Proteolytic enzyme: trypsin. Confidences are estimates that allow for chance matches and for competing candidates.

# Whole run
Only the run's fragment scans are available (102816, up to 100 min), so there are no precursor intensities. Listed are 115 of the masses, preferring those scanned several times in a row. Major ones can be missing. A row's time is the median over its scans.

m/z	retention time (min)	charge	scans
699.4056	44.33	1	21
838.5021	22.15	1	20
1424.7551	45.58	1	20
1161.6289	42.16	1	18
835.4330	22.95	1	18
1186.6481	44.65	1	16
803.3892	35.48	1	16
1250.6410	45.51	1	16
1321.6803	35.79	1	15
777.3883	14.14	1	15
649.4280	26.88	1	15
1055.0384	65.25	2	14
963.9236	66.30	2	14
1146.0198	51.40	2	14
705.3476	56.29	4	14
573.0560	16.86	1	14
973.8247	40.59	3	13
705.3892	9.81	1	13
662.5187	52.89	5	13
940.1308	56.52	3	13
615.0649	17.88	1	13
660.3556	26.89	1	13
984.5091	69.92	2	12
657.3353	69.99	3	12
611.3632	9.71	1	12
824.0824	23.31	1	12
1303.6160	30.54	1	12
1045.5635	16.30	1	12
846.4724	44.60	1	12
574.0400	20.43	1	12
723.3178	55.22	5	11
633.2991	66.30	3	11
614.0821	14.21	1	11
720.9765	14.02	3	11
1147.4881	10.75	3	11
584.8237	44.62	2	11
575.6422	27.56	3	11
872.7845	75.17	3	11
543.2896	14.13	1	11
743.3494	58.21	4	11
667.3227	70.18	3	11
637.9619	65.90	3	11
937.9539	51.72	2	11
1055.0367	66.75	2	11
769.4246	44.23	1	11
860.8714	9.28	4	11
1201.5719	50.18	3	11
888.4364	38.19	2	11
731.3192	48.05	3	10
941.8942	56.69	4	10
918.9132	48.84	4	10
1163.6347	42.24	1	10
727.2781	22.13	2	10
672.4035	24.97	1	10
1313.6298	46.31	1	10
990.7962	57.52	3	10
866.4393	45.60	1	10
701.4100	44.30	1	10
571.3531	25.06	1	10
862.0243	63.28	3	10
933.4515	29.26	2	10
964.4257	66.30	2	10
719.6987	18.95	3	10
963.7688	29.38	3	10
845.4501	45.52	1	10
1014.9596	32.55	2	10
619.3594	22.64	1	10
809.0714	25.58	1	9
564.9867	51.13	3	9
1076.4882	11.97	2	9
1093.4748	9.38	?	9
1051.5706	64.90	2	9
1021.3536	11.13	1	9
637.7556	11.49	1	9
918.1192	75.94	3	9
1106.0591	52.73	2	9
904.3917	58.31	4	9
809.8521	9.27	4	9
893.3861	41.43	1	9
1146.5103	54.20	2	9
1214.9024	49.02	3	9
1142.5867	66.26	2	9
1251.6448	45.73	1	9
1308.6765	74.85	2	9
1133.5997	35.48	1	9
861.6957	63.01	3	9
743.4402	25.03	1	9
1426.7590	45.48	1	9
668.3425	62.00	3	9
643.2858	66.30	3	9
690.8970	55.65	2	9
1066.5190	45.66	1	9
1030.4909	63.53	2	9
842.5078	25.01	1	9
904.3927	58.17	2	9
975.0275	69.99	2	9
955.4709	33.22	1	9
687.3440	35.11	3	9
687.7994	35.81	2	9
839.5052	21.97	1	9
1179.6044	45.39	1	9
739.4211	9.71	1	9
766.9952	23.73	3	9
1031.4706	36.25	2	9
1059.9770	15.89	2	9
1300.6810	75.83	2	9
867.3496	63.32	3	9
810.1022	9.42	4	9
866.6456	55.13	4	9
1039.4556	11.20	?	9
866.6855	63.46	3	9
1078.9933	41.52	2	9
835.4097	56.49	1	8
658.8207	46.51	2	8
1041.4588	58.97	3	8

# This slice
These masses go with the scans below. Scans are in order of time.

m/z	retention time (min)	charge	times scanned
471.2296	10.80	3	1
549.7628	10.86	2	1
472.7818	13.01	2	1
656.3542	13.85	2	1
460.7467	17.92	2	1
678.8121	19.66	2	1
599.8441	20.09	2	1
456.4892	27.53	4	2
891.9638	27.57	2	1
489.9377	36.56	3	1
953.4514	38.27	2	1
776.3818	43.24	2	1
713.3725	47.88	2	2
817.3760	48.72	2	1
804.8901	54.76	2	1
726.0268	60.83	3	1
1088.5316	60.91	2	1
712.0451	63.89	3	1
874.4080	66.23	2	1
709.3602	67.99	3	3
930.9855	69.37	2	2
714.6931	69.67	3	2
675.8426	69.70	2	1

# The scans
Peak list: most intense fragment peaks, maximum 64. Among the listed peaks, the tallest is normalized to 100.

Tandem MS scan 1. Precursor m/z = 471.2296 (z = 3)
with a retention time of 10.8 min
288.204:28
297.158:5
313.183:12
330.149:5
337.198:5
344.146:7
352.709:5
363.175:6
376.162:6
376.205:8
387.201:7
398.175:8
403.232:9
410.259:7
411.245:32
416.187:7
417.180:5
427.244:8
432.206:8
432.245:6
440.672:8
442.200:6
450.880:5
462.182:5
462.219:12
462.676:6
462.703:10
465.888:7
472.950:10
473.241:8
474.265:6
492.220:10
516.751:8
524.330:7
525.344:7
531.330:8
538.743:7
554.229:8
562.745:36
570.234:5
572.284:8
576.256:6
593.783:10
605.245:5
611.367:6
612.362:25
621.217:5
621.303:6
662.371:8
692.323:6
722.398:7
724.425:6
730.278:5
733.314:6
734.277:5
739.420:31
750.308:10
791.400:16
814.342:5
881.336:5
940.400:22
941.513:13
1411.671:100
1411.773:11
Proposed sequence: KN[Ammonia-loss]HEEEMKDLR (prob. 70%)
What each peak is: 288.204 y2 | 363.175 b3 | 387.201 y6-H2O²⁺ | 403.232 y3 | 492.220 b4 | 531.330 y4 | 554.229 b9-NH3²⁺ | 562.745 b9²⁺ | 593.783 y9²⁺ | 662.371 y5 | 750.308 b6 | 791.400 y6 | 881.336 b7 | 1411.671 precursor

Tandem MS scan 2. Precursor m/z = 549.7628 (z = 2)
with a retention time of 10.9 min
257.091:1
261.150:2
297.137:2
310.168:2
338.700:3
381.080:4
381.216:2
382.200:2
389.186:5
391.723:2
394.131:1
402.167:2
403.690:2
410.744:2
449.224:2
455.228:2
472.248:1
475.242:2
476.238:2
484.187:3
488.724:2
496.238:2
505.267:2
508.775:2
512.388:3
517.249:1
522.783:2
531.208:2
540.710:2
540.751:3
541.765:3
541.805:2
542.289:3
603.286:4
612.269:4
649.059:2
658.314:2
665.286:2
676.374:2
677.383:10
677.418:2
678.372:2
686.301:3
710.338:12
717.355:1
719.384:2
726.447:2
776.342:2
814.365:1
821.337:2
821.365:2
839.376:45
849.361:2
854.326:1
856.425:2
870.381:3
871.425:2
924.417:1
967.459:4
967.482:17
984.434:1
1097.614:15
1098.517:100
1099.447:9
Proposed sequence: MKEVDDAYK (prob. 98%)
What each peak is: 297.137 y5-H2O²⁺ | 381.216 y3 | 389.186 b3 | 475.242 y8-H2O²⁺ | 496.238 y4 | 540.751 precursor-H2O²⁺ | 603.286 b5 | 710.338 y6 | 821.365 y7-H2O | 839.376 y7 | 967.482 y8 | 1098.517 precursor

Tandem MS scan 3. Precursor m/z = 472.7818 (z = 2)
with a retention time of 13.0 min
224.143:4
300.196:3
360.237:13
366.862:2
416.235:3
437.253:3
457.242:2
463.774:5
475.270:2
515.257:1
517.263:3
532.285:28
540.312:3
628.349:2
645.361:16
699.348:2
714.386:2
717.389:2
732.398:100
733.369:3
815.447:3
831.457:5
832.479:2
Proposed sequence: LVSIGDKGR (prob. 99%)
What each peak is: 300.196 b3 | 360.237 y3 | 416.235 y8²⁺ | 463.774 precursor-H2O²⁺ | 475.270 y4 | 515.257 y5-NH3 | 532.285 y5 | 628.349 y6-NH3 | 645.361 y6 | 714.386 y7-H2O | 732.398 y7 | 831.457 y8

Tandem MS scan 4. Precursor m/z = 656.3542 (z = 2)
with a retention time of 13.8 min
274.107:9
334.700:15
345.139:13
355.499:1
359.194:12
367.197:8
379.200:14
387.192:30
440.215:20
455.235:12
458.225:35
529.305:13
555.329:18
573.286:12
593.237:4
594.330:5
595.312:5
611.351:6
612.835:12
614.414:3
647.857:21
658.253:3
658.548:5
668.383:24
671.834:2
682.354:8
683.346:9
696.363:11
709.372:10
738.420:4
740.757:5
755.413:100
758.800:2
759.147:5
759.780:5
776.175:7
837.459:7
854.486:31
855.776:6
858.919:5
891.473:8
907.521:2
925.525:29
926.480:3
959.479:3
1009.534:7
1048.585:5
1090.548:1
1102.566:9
Proposed sequence: SDALAVSGPNRPK (prob. 99%)
What each peak is: 274.107 b3 | 334.700 y6²⁺ | 359.194 a4 | 387.192 b4 | 440.215 b5-H2O | 458.225 b5 | 555.329 y11²⁺ | 594.330 y5-NH3 | 611.351 y5 | 612.835 y12²⁺ | 668.383 y6 | 683.346 b8-H2O | 755.413 y7 | 837.459 y8-NH3 | 854.486 y8 | 907.521 y9-H2O | 925.525 y9

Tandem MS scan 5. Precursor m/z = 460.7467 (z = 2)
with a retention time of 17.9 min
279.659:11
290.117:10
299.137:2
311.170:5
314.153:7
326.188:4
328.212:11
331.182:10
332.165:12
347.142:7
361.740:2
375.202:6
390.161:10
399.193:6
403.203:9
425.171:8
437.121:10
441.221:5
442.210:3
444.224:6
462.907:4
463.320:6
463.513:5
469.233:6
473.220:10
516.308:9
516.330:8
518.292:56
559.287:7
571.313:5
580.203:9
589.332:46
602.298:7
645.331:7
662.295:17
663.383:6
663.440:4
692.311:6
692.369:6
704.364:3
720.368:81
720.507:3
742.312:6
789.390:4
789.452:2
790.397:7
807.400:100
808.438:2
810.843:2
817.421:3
Proposed sequence: ISMAGVNTK (prob. 99%)
What each peak is: 290.117 internal-SMA | 314.153 b3-H2O | 332.165 b3 | 375.202 a4 | 403.203 b4 | 442.210 b5-H2O | 518.292 y5 | 559.287 b6 | 571.313 y6-H2O | 589.332 y6 | 720.368 y7 | 789.390 y8-H2O | 807.400 y8

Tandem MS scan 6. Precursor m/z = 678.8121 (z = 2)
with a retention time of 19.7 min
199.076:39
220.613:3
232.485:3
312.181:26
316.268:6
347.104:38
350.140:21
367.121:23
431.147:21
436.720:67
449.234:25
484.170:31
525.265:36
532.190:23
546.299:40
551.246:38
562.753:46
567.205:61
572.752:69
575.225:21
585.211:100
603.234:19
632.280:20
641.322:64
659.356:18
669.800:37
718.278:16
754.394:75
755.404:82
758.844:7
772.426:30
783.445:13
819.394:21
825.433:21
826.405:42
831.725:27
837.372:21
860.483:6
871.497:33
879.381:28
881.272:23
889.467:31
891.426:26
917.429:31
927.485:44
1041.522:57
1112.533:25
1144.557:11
Proposed sequence: N[Deamidated]EADTAIYTTEK (prob. 98%)
What each peak is: 431.147 b4 | 532.190 b5 | 585.211 b6-H2O | 603.234 b6 | 641.322 y5 | 669.800 precursor-H2O²⁺ | 754.394 y6 | 825.433 y7 | 879.381 b8 | 1041.522 y9 | 1112.533 y10

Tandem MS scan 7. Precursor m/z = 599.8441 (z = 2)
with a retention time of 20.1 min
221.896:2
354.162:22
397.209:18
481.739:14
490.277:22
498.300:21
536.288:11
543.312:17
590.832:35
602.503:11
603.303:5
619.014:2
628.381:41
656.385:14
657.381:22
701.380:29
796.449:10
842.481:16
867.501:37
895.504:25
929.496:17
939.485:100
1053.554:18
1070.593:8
Proposed sequence: LRVESAPADLK (prob. 90%)
What each peak is: 397.209 internal-PADL | 498.300 b4 | 543.312 y5 | 590.832 precursor-H2O²⁺ | 701.380 y7 | 929.496 y9 | 939.485 b9

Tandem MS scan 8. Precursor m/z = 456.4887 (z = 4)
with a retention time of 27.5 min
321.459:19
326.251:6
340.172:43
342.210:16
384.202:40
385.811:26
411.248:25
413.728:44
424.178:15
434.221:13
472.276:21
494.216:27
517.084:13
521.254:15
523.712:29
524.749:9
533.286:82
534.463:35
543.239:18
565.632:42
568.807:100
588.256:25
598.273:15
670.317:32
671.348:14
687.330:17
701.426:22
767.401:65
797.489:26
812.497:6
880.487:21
Proposed sequence: ENSKEVAANLPHVMQR (prob. 90%)
What each peak is: 384.202 y6²⁺ | 434.221 y3 | 533.286 y4 | 568.807 y10²⁺ | 588.256 b5 | 670.317 b6-NH3 | 687.330 b6 | 767.401 y6 | 880.487 y7

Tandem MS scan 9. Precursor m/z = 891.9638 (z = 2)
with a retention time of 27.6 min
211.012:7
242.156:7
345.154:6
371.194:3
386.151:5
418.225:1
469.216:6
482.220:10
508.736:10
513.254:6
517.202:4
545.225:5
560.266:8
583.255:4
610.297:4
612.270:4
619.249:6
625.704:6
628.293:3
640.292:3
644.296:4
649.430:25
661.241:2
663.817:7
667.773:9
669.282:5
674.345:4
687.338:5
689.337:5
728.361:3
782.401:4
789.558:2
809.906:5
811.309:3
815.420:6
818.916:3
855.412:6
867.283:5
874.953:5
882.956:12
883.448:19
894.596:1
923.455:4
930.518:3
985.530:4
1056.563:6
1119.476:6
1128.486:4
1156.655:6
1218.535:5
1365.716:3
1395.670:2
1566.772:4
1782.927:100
Proposed sequence: QLEQEVAGLKGPDAEAK (prob. 99%)
What each peak is: 371.194 b3 | 418.225 y4 | 482.220 b4-NH3 | 628.293 b5 | 674.345 b13-H2O²⁺ | 687.338 y7 | 809.906 b16-H2O²⁺ | 815.420 y8 | 818.916 b16²⁺ | 855.412 b8 | 882.956 precursor-H2O²⁺ | 883.448 precursor-NH3²⁺ | 985.530 y10 | 1056.563 y11 | 1365.716 b13 | 1782.927 precursor

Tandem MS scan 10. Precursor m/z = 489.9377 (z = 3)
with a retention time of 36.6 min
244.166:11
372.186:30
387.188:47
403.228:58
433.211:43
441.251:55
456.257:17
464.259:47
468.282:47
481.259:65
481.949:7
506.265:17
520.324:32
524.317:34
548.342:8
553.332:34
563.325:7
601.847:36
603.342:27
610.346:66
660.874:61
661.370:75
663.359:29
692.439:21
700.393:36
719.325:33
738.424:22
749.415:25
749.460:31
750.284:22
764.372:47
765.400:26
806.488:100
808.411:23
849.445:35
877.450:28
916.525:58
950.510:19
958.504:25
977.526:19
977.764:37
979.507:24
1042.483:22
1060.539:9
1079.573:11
Proposed sequence: FTN[Deamidated]GLQGGVHIVPK (prob. 95%)
What each peak is: 244.166 y2 | 387.188 internal-TN[Deamidated]GL | 524.317 y10²⁺ | 610.346 y12²⁺ | 660.874 y13²⁺ | 661.370 y13²⁺ M+1 | 692.439 y6 | 719.325 b7 | 749.460 y7 | 806.488 y8

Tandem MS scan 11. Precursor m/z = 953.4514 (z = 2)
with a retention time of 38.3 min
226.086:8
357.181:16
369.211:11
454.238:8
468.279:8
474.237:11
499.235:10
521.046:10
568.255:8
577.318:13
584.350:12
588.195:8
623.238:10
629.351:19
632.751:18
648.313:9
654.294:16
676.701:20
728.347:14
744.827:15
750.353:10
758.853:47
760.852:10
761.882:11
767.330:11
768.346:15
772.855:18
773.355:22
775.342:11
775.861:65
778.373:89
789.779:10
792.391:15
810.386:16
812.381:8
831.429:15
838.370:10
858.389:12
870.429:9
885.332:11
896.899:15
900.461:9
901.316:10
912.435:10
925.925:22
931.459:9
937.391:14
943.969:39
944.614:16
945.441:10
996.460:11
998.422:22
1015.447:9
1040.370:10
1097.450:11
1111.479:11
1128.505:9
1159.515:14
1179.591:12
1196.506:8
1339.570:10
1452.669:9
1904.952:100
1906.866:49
Proposed sequence: INEPIC[Carbamidomethyl]QC[Carbamidomethyl]LPGYQGEK (prob. 90%)
What each peak is: 357.181 b3 | 454.238 b4 | 778.373 y7 | 838.370 b7-NH3 | 896.899 y15²⁺ | 998.422 b8-NH3 | 1015.447 b8 | 1111.479 b9-NH3 | 1128.505 b9 | 1339.570 y11 | 1452.669 y12

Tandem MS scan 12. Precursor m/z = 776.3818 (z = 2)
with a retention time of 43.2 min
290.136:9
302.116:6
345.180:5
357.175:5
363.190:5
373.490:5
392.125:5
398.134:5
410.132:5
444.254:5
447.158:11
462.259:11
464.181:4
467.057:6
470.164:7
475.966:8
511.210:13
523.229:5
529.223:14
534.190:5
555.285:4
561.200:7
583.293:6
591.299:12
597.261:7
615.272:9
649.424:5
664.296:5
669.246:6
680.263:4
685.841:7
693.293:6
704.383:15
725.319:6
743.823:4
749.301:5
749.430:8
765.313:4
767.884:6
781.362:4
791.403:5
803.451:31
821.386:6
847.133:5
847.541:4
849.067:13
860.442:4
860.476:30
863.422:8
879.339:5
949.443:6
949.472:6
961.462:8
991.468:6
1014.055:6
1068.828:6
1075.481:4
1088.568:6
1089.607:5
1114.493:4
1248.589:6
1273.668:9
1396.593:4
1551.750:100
Proposed sequence: YN[Deamidated]GQDLGVLEVESK (prob. 95%)
What each peak is: 345.180 y3-H2O | 357.175 internal-QDL | 363.190 y3 | 444.254 y4-H2O | 447.158 b4-NH3 | 462.259 y4 | 464.181 b4 | 561.200 b5-H2O | 591.299 y5 | 685.841 y13-H2O²⁺ | 704.383 y6 | 749.301 b7 | 803.451 y7 | 860.476 y8 | 961.462 b9 | 1088.568 y10 | 1273.668 y12 | 1551.750 precursor

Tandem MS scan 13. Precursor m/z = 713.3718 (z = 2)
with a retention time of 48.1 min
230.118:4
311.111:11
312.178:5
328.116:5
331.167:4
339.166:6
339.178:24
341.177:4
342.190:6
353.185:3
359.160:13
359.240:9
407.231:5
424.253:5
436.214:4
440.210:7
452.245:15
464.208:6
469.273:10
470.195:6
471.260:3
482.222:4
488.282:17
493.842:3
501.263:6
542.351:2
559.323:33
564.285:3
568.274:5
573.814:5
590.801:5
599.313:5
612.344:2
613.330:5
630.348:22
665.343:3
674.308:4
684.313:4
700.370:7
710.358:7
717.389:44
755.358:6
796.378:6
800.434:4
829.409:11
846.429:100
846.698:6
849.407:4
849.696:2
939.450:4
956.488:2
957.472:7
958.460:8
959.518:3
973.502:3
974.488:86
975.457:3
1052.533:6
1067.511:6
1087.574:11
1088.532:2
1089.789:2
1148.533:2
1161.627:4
Proposed sequence: [Gln->pyro-Glu]-QVQQLEQQLNSK (prob. 90%)
What each peak is: 339.166 b3 | 469.273 internal-VQQL | 471.260 y8-H2O²⁺ | 599.313 y10-H2O²⁺ | 717.389 y6 | 829.409 y7-NH3 | 846.429 y7 | 959.518 y8 | 1087.574 y9

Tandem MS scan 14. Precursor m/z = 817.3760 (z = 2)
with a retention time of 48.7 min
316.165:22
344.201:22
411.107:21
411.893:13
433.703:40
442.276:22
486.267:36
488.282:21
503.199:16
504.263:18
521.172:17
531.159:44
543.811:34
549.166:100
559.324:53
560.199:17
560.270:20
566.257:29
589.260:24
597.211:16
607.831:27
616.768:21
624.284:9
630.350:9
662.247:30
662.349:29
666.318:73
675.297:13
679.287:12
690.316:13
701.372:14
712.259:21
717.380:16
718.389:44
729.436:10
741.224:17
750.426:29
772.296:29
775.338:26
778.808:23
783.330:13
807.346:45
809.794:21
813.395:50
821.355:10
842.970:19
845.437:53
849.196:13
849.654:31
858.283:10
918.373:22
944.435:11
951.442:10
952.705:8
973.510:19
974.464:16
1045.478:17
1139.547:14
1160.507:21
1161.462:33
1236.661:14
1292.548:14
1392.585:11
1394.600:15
Proposed sequence: LQTMDTMFYEAQR (prob. 90%)
What each peak is: 589.260 b5 | 666.318 y5 | 690.316 b6 | 813.395 y6 | 821.355 b7 | 944.435 y7 | 1045.478 y8 | 1160.507 y9 | 1392.585 y11

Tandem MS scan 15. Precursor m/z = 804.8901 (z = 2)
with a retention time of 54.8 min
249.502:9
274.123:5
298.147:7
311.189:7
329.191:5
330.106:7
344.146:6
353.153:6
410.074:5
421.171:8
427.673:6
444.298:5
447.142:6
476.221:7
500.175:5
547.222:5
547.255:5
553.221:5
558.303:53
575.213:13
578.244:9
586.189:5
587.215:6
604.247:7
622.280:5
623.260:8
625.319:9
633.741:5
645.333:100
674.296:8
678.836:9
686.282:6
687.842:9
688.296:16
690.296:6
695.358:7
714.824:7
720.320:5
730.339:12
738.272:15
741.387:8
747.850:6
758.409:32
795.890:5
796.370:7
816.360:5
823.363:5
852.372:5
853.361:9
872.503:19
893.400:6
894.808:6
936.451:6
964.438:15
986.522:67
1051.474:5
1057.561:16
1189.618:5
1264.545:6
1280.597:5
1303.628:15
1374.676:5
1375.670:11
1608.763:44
Proposed sequence: YAADMADLISGATPGR (prob. 99%)
What each peak is: 329.191 y3 | 421.171 b4 | 558.303 y6 | 623.260 b6 | 645.333 y7 | 678.836 y14-H2O²⁺ | 687.842 y14²⁺ | 738.272 b7 | 741.387 y8-NH3 | 758.409 y8 | 795.890 precursor-H2O²⁺ | 796.370 precursor-NH3²⁺ | 936.451 a9 | 964.438 b9 | 986.522 y10 | 1051.474 b10 | 1057.561 y11 | 1280.597 b13 | 1303.628 y13 | 1374.676 y14 | 1608.763 precursor

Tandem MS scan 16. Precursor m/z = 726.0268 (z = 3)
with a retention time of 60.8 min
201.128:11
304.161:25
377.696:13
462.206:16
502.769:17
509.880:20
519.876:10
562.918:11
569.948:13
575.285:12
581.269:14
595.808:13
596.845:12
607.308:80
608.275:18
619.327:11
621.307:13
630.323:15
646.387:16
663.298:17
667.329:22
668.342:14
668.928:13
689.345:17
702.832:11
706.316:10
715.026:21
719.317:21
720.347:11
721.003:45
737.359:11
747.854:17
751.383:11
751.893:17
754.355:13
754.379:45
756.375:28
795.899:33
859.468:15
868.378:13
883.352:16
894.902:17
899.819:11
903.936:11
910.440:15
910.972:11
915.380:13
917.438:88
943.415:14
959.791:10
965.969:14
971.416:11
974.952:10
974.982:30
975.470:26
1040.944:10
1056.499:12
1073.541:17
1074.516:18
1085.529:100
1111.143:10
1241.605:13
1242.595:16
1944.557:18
Proposed sequence: EVEDLVKYDPAYFPEYAK (prob. 90%)
What each peak is: 304.161 y5²⁺ | 377.696 y6²⁺ | 607.308 y5 | 621.307 b11-H2O²⁺ | 630.323 b11²⁺ | 667.329 b6-H2O | 702.832 b12-H2O²⁺ | 720.347 precursor-NH3³⁺ | 737.359 y6-NH3 | 754.379 y6 | 795.899 y13²⁺ | 917.438 y7 | 965.969 y16-NH3²⁺ | 1074.516 b9-NH3 | 1085.529 y9 | 1241.605 b11-H2O | 1242.595 b11-NH3

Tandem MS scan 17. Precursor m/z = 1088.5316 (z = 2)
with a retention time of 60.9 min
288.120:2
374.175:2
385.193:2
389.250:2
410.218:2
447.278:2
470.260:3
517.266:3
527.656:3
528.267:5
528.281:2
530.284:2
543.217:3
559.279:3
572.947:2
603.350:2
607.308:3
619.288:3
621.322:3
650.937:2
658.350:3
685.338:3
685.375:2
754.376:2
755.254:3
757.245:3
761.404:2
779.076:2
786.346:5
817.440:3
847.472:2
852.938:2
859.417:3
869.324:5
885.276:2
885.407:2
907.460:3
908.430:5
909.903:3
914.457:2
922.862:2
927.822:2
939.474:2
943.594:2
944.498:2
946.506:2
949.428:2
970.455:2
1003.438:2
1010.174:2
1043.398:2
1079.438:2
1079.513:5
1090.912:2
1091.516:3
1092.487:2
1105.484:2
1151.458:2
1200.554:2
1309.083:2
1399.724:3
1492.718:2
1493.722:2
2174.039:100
Proposed sequence: EVEDLVKYDPAYFPEYAK (prob. 90%)
What each peak is: 607.308 y5 | 685.338 b6 | 754.376 y6 | 1079.513 precursor-H2O²⁺ | 1091.516 b9 | 1200.554 y10

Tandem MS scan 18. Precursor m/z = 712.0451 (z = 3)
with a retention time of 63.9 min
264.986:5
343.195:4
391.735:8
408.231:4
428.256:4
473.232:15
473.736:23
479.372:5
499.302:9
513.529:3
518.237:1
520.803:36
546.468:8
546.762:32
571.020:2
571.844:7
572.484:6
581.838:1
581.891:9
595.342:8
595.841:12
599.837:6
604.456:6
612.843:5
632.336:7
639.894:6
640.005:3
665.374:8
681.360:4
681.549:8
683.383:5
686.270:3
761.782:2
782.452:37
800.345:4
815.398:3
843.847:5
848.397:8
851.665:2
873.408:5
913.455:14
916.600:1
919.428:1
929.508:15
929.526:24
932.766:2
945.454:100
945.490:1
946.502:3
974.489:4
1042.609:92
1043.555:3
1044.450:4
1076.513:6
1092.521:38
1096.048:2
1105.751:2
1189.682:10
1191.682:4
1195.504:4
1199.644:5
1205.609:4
Proposed sequence: not identified

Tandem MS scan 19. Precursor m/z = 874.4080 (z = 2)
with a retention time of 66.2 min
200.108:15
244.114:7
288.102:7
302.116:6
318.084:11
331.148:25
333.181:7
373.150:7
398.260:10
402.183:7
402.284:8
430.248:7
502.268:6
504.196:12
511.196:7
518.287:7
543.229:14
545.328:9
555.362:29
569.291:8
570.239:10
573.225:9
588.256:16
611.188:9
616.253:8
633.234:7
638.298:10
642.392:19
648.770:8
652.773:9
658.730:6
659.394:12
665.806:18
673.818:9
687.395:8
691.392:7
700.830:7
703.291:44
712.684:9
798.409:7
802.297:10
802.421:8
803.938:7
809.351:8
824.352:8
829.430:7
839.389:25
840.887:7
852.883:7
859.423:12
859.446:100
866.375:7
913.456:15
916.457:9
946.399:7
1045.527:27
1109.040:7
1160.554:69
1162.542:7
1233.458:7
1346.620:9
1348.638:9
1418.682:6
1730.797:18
Proposed sequence: AQMAWDWGC[Carbamidomethyl]SGPILR (prob. 99%)
What each peak is: 302.116 internal-WD | 331.148 b3 | 373.150 internal-AWD | 402.183 b4 | 555.362 y5 | 570.239 b5-H2O | 588.256 b5 | 642.392 y6 | 673.818 y11²⁺ | 700.830 y12-NH3²⁺ | 703.291 b6 | 802.421 y7 | 859.446 y8 | 946.399 b8 | 1045.527 y9 | 1160.554 y10 | 1233.458 b11-NH3 | 1346.620 y11

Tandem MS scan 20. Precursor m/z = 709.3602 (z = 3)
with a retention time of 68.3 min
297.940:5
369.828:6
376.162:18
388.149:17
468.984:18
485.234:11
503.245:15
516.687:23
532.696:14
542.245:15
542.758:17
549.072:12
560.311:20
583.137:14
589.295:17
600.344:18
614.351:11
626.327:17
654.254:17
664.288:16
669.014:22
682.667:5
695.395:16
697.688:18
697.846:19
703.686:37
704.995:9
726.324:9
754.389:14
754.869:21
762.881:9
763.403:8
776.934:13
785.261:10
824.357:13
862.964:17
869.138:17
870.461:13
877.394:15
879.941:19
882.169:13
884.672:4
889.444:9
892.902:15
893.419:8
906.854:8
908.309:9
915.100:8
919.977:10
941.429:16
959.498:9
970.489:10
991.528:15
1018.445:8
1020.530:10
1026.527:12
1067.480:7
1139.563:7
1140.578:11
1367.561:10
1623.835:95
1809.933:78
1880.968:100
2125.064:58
Proposed sequence: SGTASVVC[Carbamidomethyl]LLNNFYPREAK (prob. 90%)
What each peak is: 376.162 internal-NNF | 485.234 b6-H2O | 503.245 b6 | 600.344 y5 | 626.327 y10²⁺ | 703.686 precursor-NH3³⁺ | 762.881 y12²⁺ | 763.403 y6 | 970.489 b10-H2O | 991.528 y17²⁺ | 1623.835 y13 | 1809.933 y15 | 1880.968 y16

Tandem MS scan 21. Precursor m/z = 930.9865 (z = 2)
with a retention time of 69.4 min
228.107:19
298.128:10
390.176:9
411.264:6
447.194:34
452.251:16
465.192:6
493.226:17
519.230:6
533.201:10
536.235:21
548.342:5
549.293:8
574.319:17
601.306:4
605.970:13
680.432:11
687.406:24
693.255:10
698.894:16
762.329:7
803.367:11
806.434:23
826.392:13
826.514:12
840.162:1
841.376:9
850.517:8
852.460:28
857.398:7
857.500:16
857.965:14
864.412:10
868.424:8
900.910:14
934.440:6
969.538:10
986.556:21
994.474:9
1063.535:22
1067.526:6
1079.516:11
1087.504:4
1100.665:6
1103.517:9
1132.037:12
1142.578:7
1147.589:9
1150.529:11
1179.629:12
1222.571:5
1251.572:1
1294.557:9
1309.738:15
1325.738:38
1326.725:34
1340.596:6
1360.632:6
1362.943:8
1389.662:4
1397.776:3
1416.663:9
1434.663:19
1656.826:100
Proposed sequence: FDTTAPELEVAAGELGIK (prob. 90%)
What each peak is: 447.194 b4-H2O | 465.192 b4 | 536.235 b5 | 687.406 y7 | 698.894 y14²⁺ | 762.329 b7 | 857.398 b8-H2O | 857.500 y9 | 969.538 y10-NH3 | 986.556 y10 | 1103.517 b10 | 1325.738 y13

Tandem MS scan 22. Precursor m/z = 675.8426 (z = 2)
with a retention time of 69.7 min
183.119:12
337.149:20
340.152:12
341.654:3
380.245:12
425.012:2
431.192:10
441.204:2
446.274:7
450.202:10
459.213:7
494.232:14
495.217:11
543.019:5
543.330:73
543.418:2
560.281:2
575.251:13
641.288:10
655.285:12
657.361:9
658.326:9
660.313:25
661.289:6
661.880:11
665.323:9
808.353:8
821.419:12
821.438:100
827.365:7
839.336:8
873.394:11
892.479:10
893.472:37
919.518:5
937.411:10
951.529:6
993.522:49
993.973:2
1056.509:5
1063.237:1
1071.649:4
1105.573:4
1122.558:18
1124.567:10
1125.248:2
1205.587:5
Proposed sequence: EVETAFMPWLK (prob. 99%)
What each peak is: 340.152 b3-H2O | 441.204 b4-H2O | 446.274 y3 | 459.213 b4 | 543.330 y4 | 808.353 b7 | 821.438 y6 | 892.479 y7 | 993.522 y8 | 1122.558 y9

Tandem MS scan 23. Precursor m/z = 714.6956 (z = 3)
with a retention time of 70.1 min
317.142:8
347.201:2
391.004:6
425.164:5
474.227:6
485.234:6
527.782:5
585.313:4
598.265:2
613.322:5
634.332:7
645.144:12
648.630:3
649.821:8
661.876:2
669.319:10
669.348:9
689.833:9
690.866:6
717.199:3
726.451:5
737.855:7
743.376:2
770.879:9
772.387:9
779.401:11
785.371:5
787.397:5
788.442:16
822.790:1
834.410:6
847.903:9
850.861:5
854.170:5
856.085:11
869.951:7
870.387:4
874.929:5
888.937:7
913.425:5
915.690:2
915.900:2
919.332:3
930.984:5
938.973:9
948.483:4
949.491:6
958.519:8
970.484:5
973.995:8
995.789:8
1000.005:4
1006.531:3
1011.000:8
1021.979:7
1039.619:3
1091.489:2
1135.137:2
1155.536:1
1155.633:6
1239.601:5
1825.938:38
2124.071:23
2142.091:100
Proposed sequence: SGTASVVC[Carbamidomethyl]LLNNFYP[Oxidation]REAK (prob. 35%)
What each peak is: 317.142 b4 | 485.234 b6-H2O | 634.332 y10²⁺ | 690.866 y11²⁺ | 770.879 y12²⁺ | 779.401 y6 | 869.951 y14²⁺ | 970.484 b10-H2O | 1825.938 y15

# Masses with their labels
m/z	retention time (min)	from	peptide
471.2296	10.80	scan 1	KN[Ammonia-loss]HEEEMKDLR (uncertain)
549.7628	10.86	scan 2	MKEVDDAYK
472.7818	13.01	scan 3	LVSIGDKGR
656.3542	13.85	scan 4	SDALAVSGPNRPK
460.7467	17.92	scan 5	ISMAGVNTK
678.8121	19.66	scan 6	N[Deamidated]EADTAIYTTEK
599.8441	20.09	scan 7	LRVESAPADLK
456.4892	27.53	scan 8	ENSKEVAANLPHVMQR
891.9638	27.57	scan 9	QLEQEVAGLKGPDAEAK
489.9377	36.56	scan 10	FTN[Deamidated]GLQGGVHIVPK
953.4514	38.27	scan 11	INEPIC[Carbamidomethyl]QC[Carbamidomethyl]LPGYQGEK
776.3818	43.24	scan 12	YN[Deamidated]GQDLGVLEVESK
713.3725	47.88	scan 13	[Gln->pyro-Glu]-QVQQLEQQLNSK
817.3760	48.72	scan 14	LQTMDTMFYEAQR
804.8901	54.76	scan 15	YAADMADLISGATPGR
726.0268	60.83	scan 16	EVEDLVKYDPAYFPEYAK
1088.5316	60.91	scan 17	EVEDLVKYDPAYFPEYAK
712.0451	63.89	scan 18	unknown
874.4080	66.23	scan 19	AQMAWDWGC[Carbamidomethyl]SGPILR
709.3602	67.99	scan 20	SGTASVVC[Carbamidomethyl]LLNNFYPREAK
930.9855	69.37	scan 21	FDTTAPELEVAAGELGIK
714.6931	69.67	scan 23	SGTASVVC[Carbamidomethyl]LLNNFYP[Oxidation]REAK (only a guess)
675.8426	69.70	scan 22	EVETAFMPWLK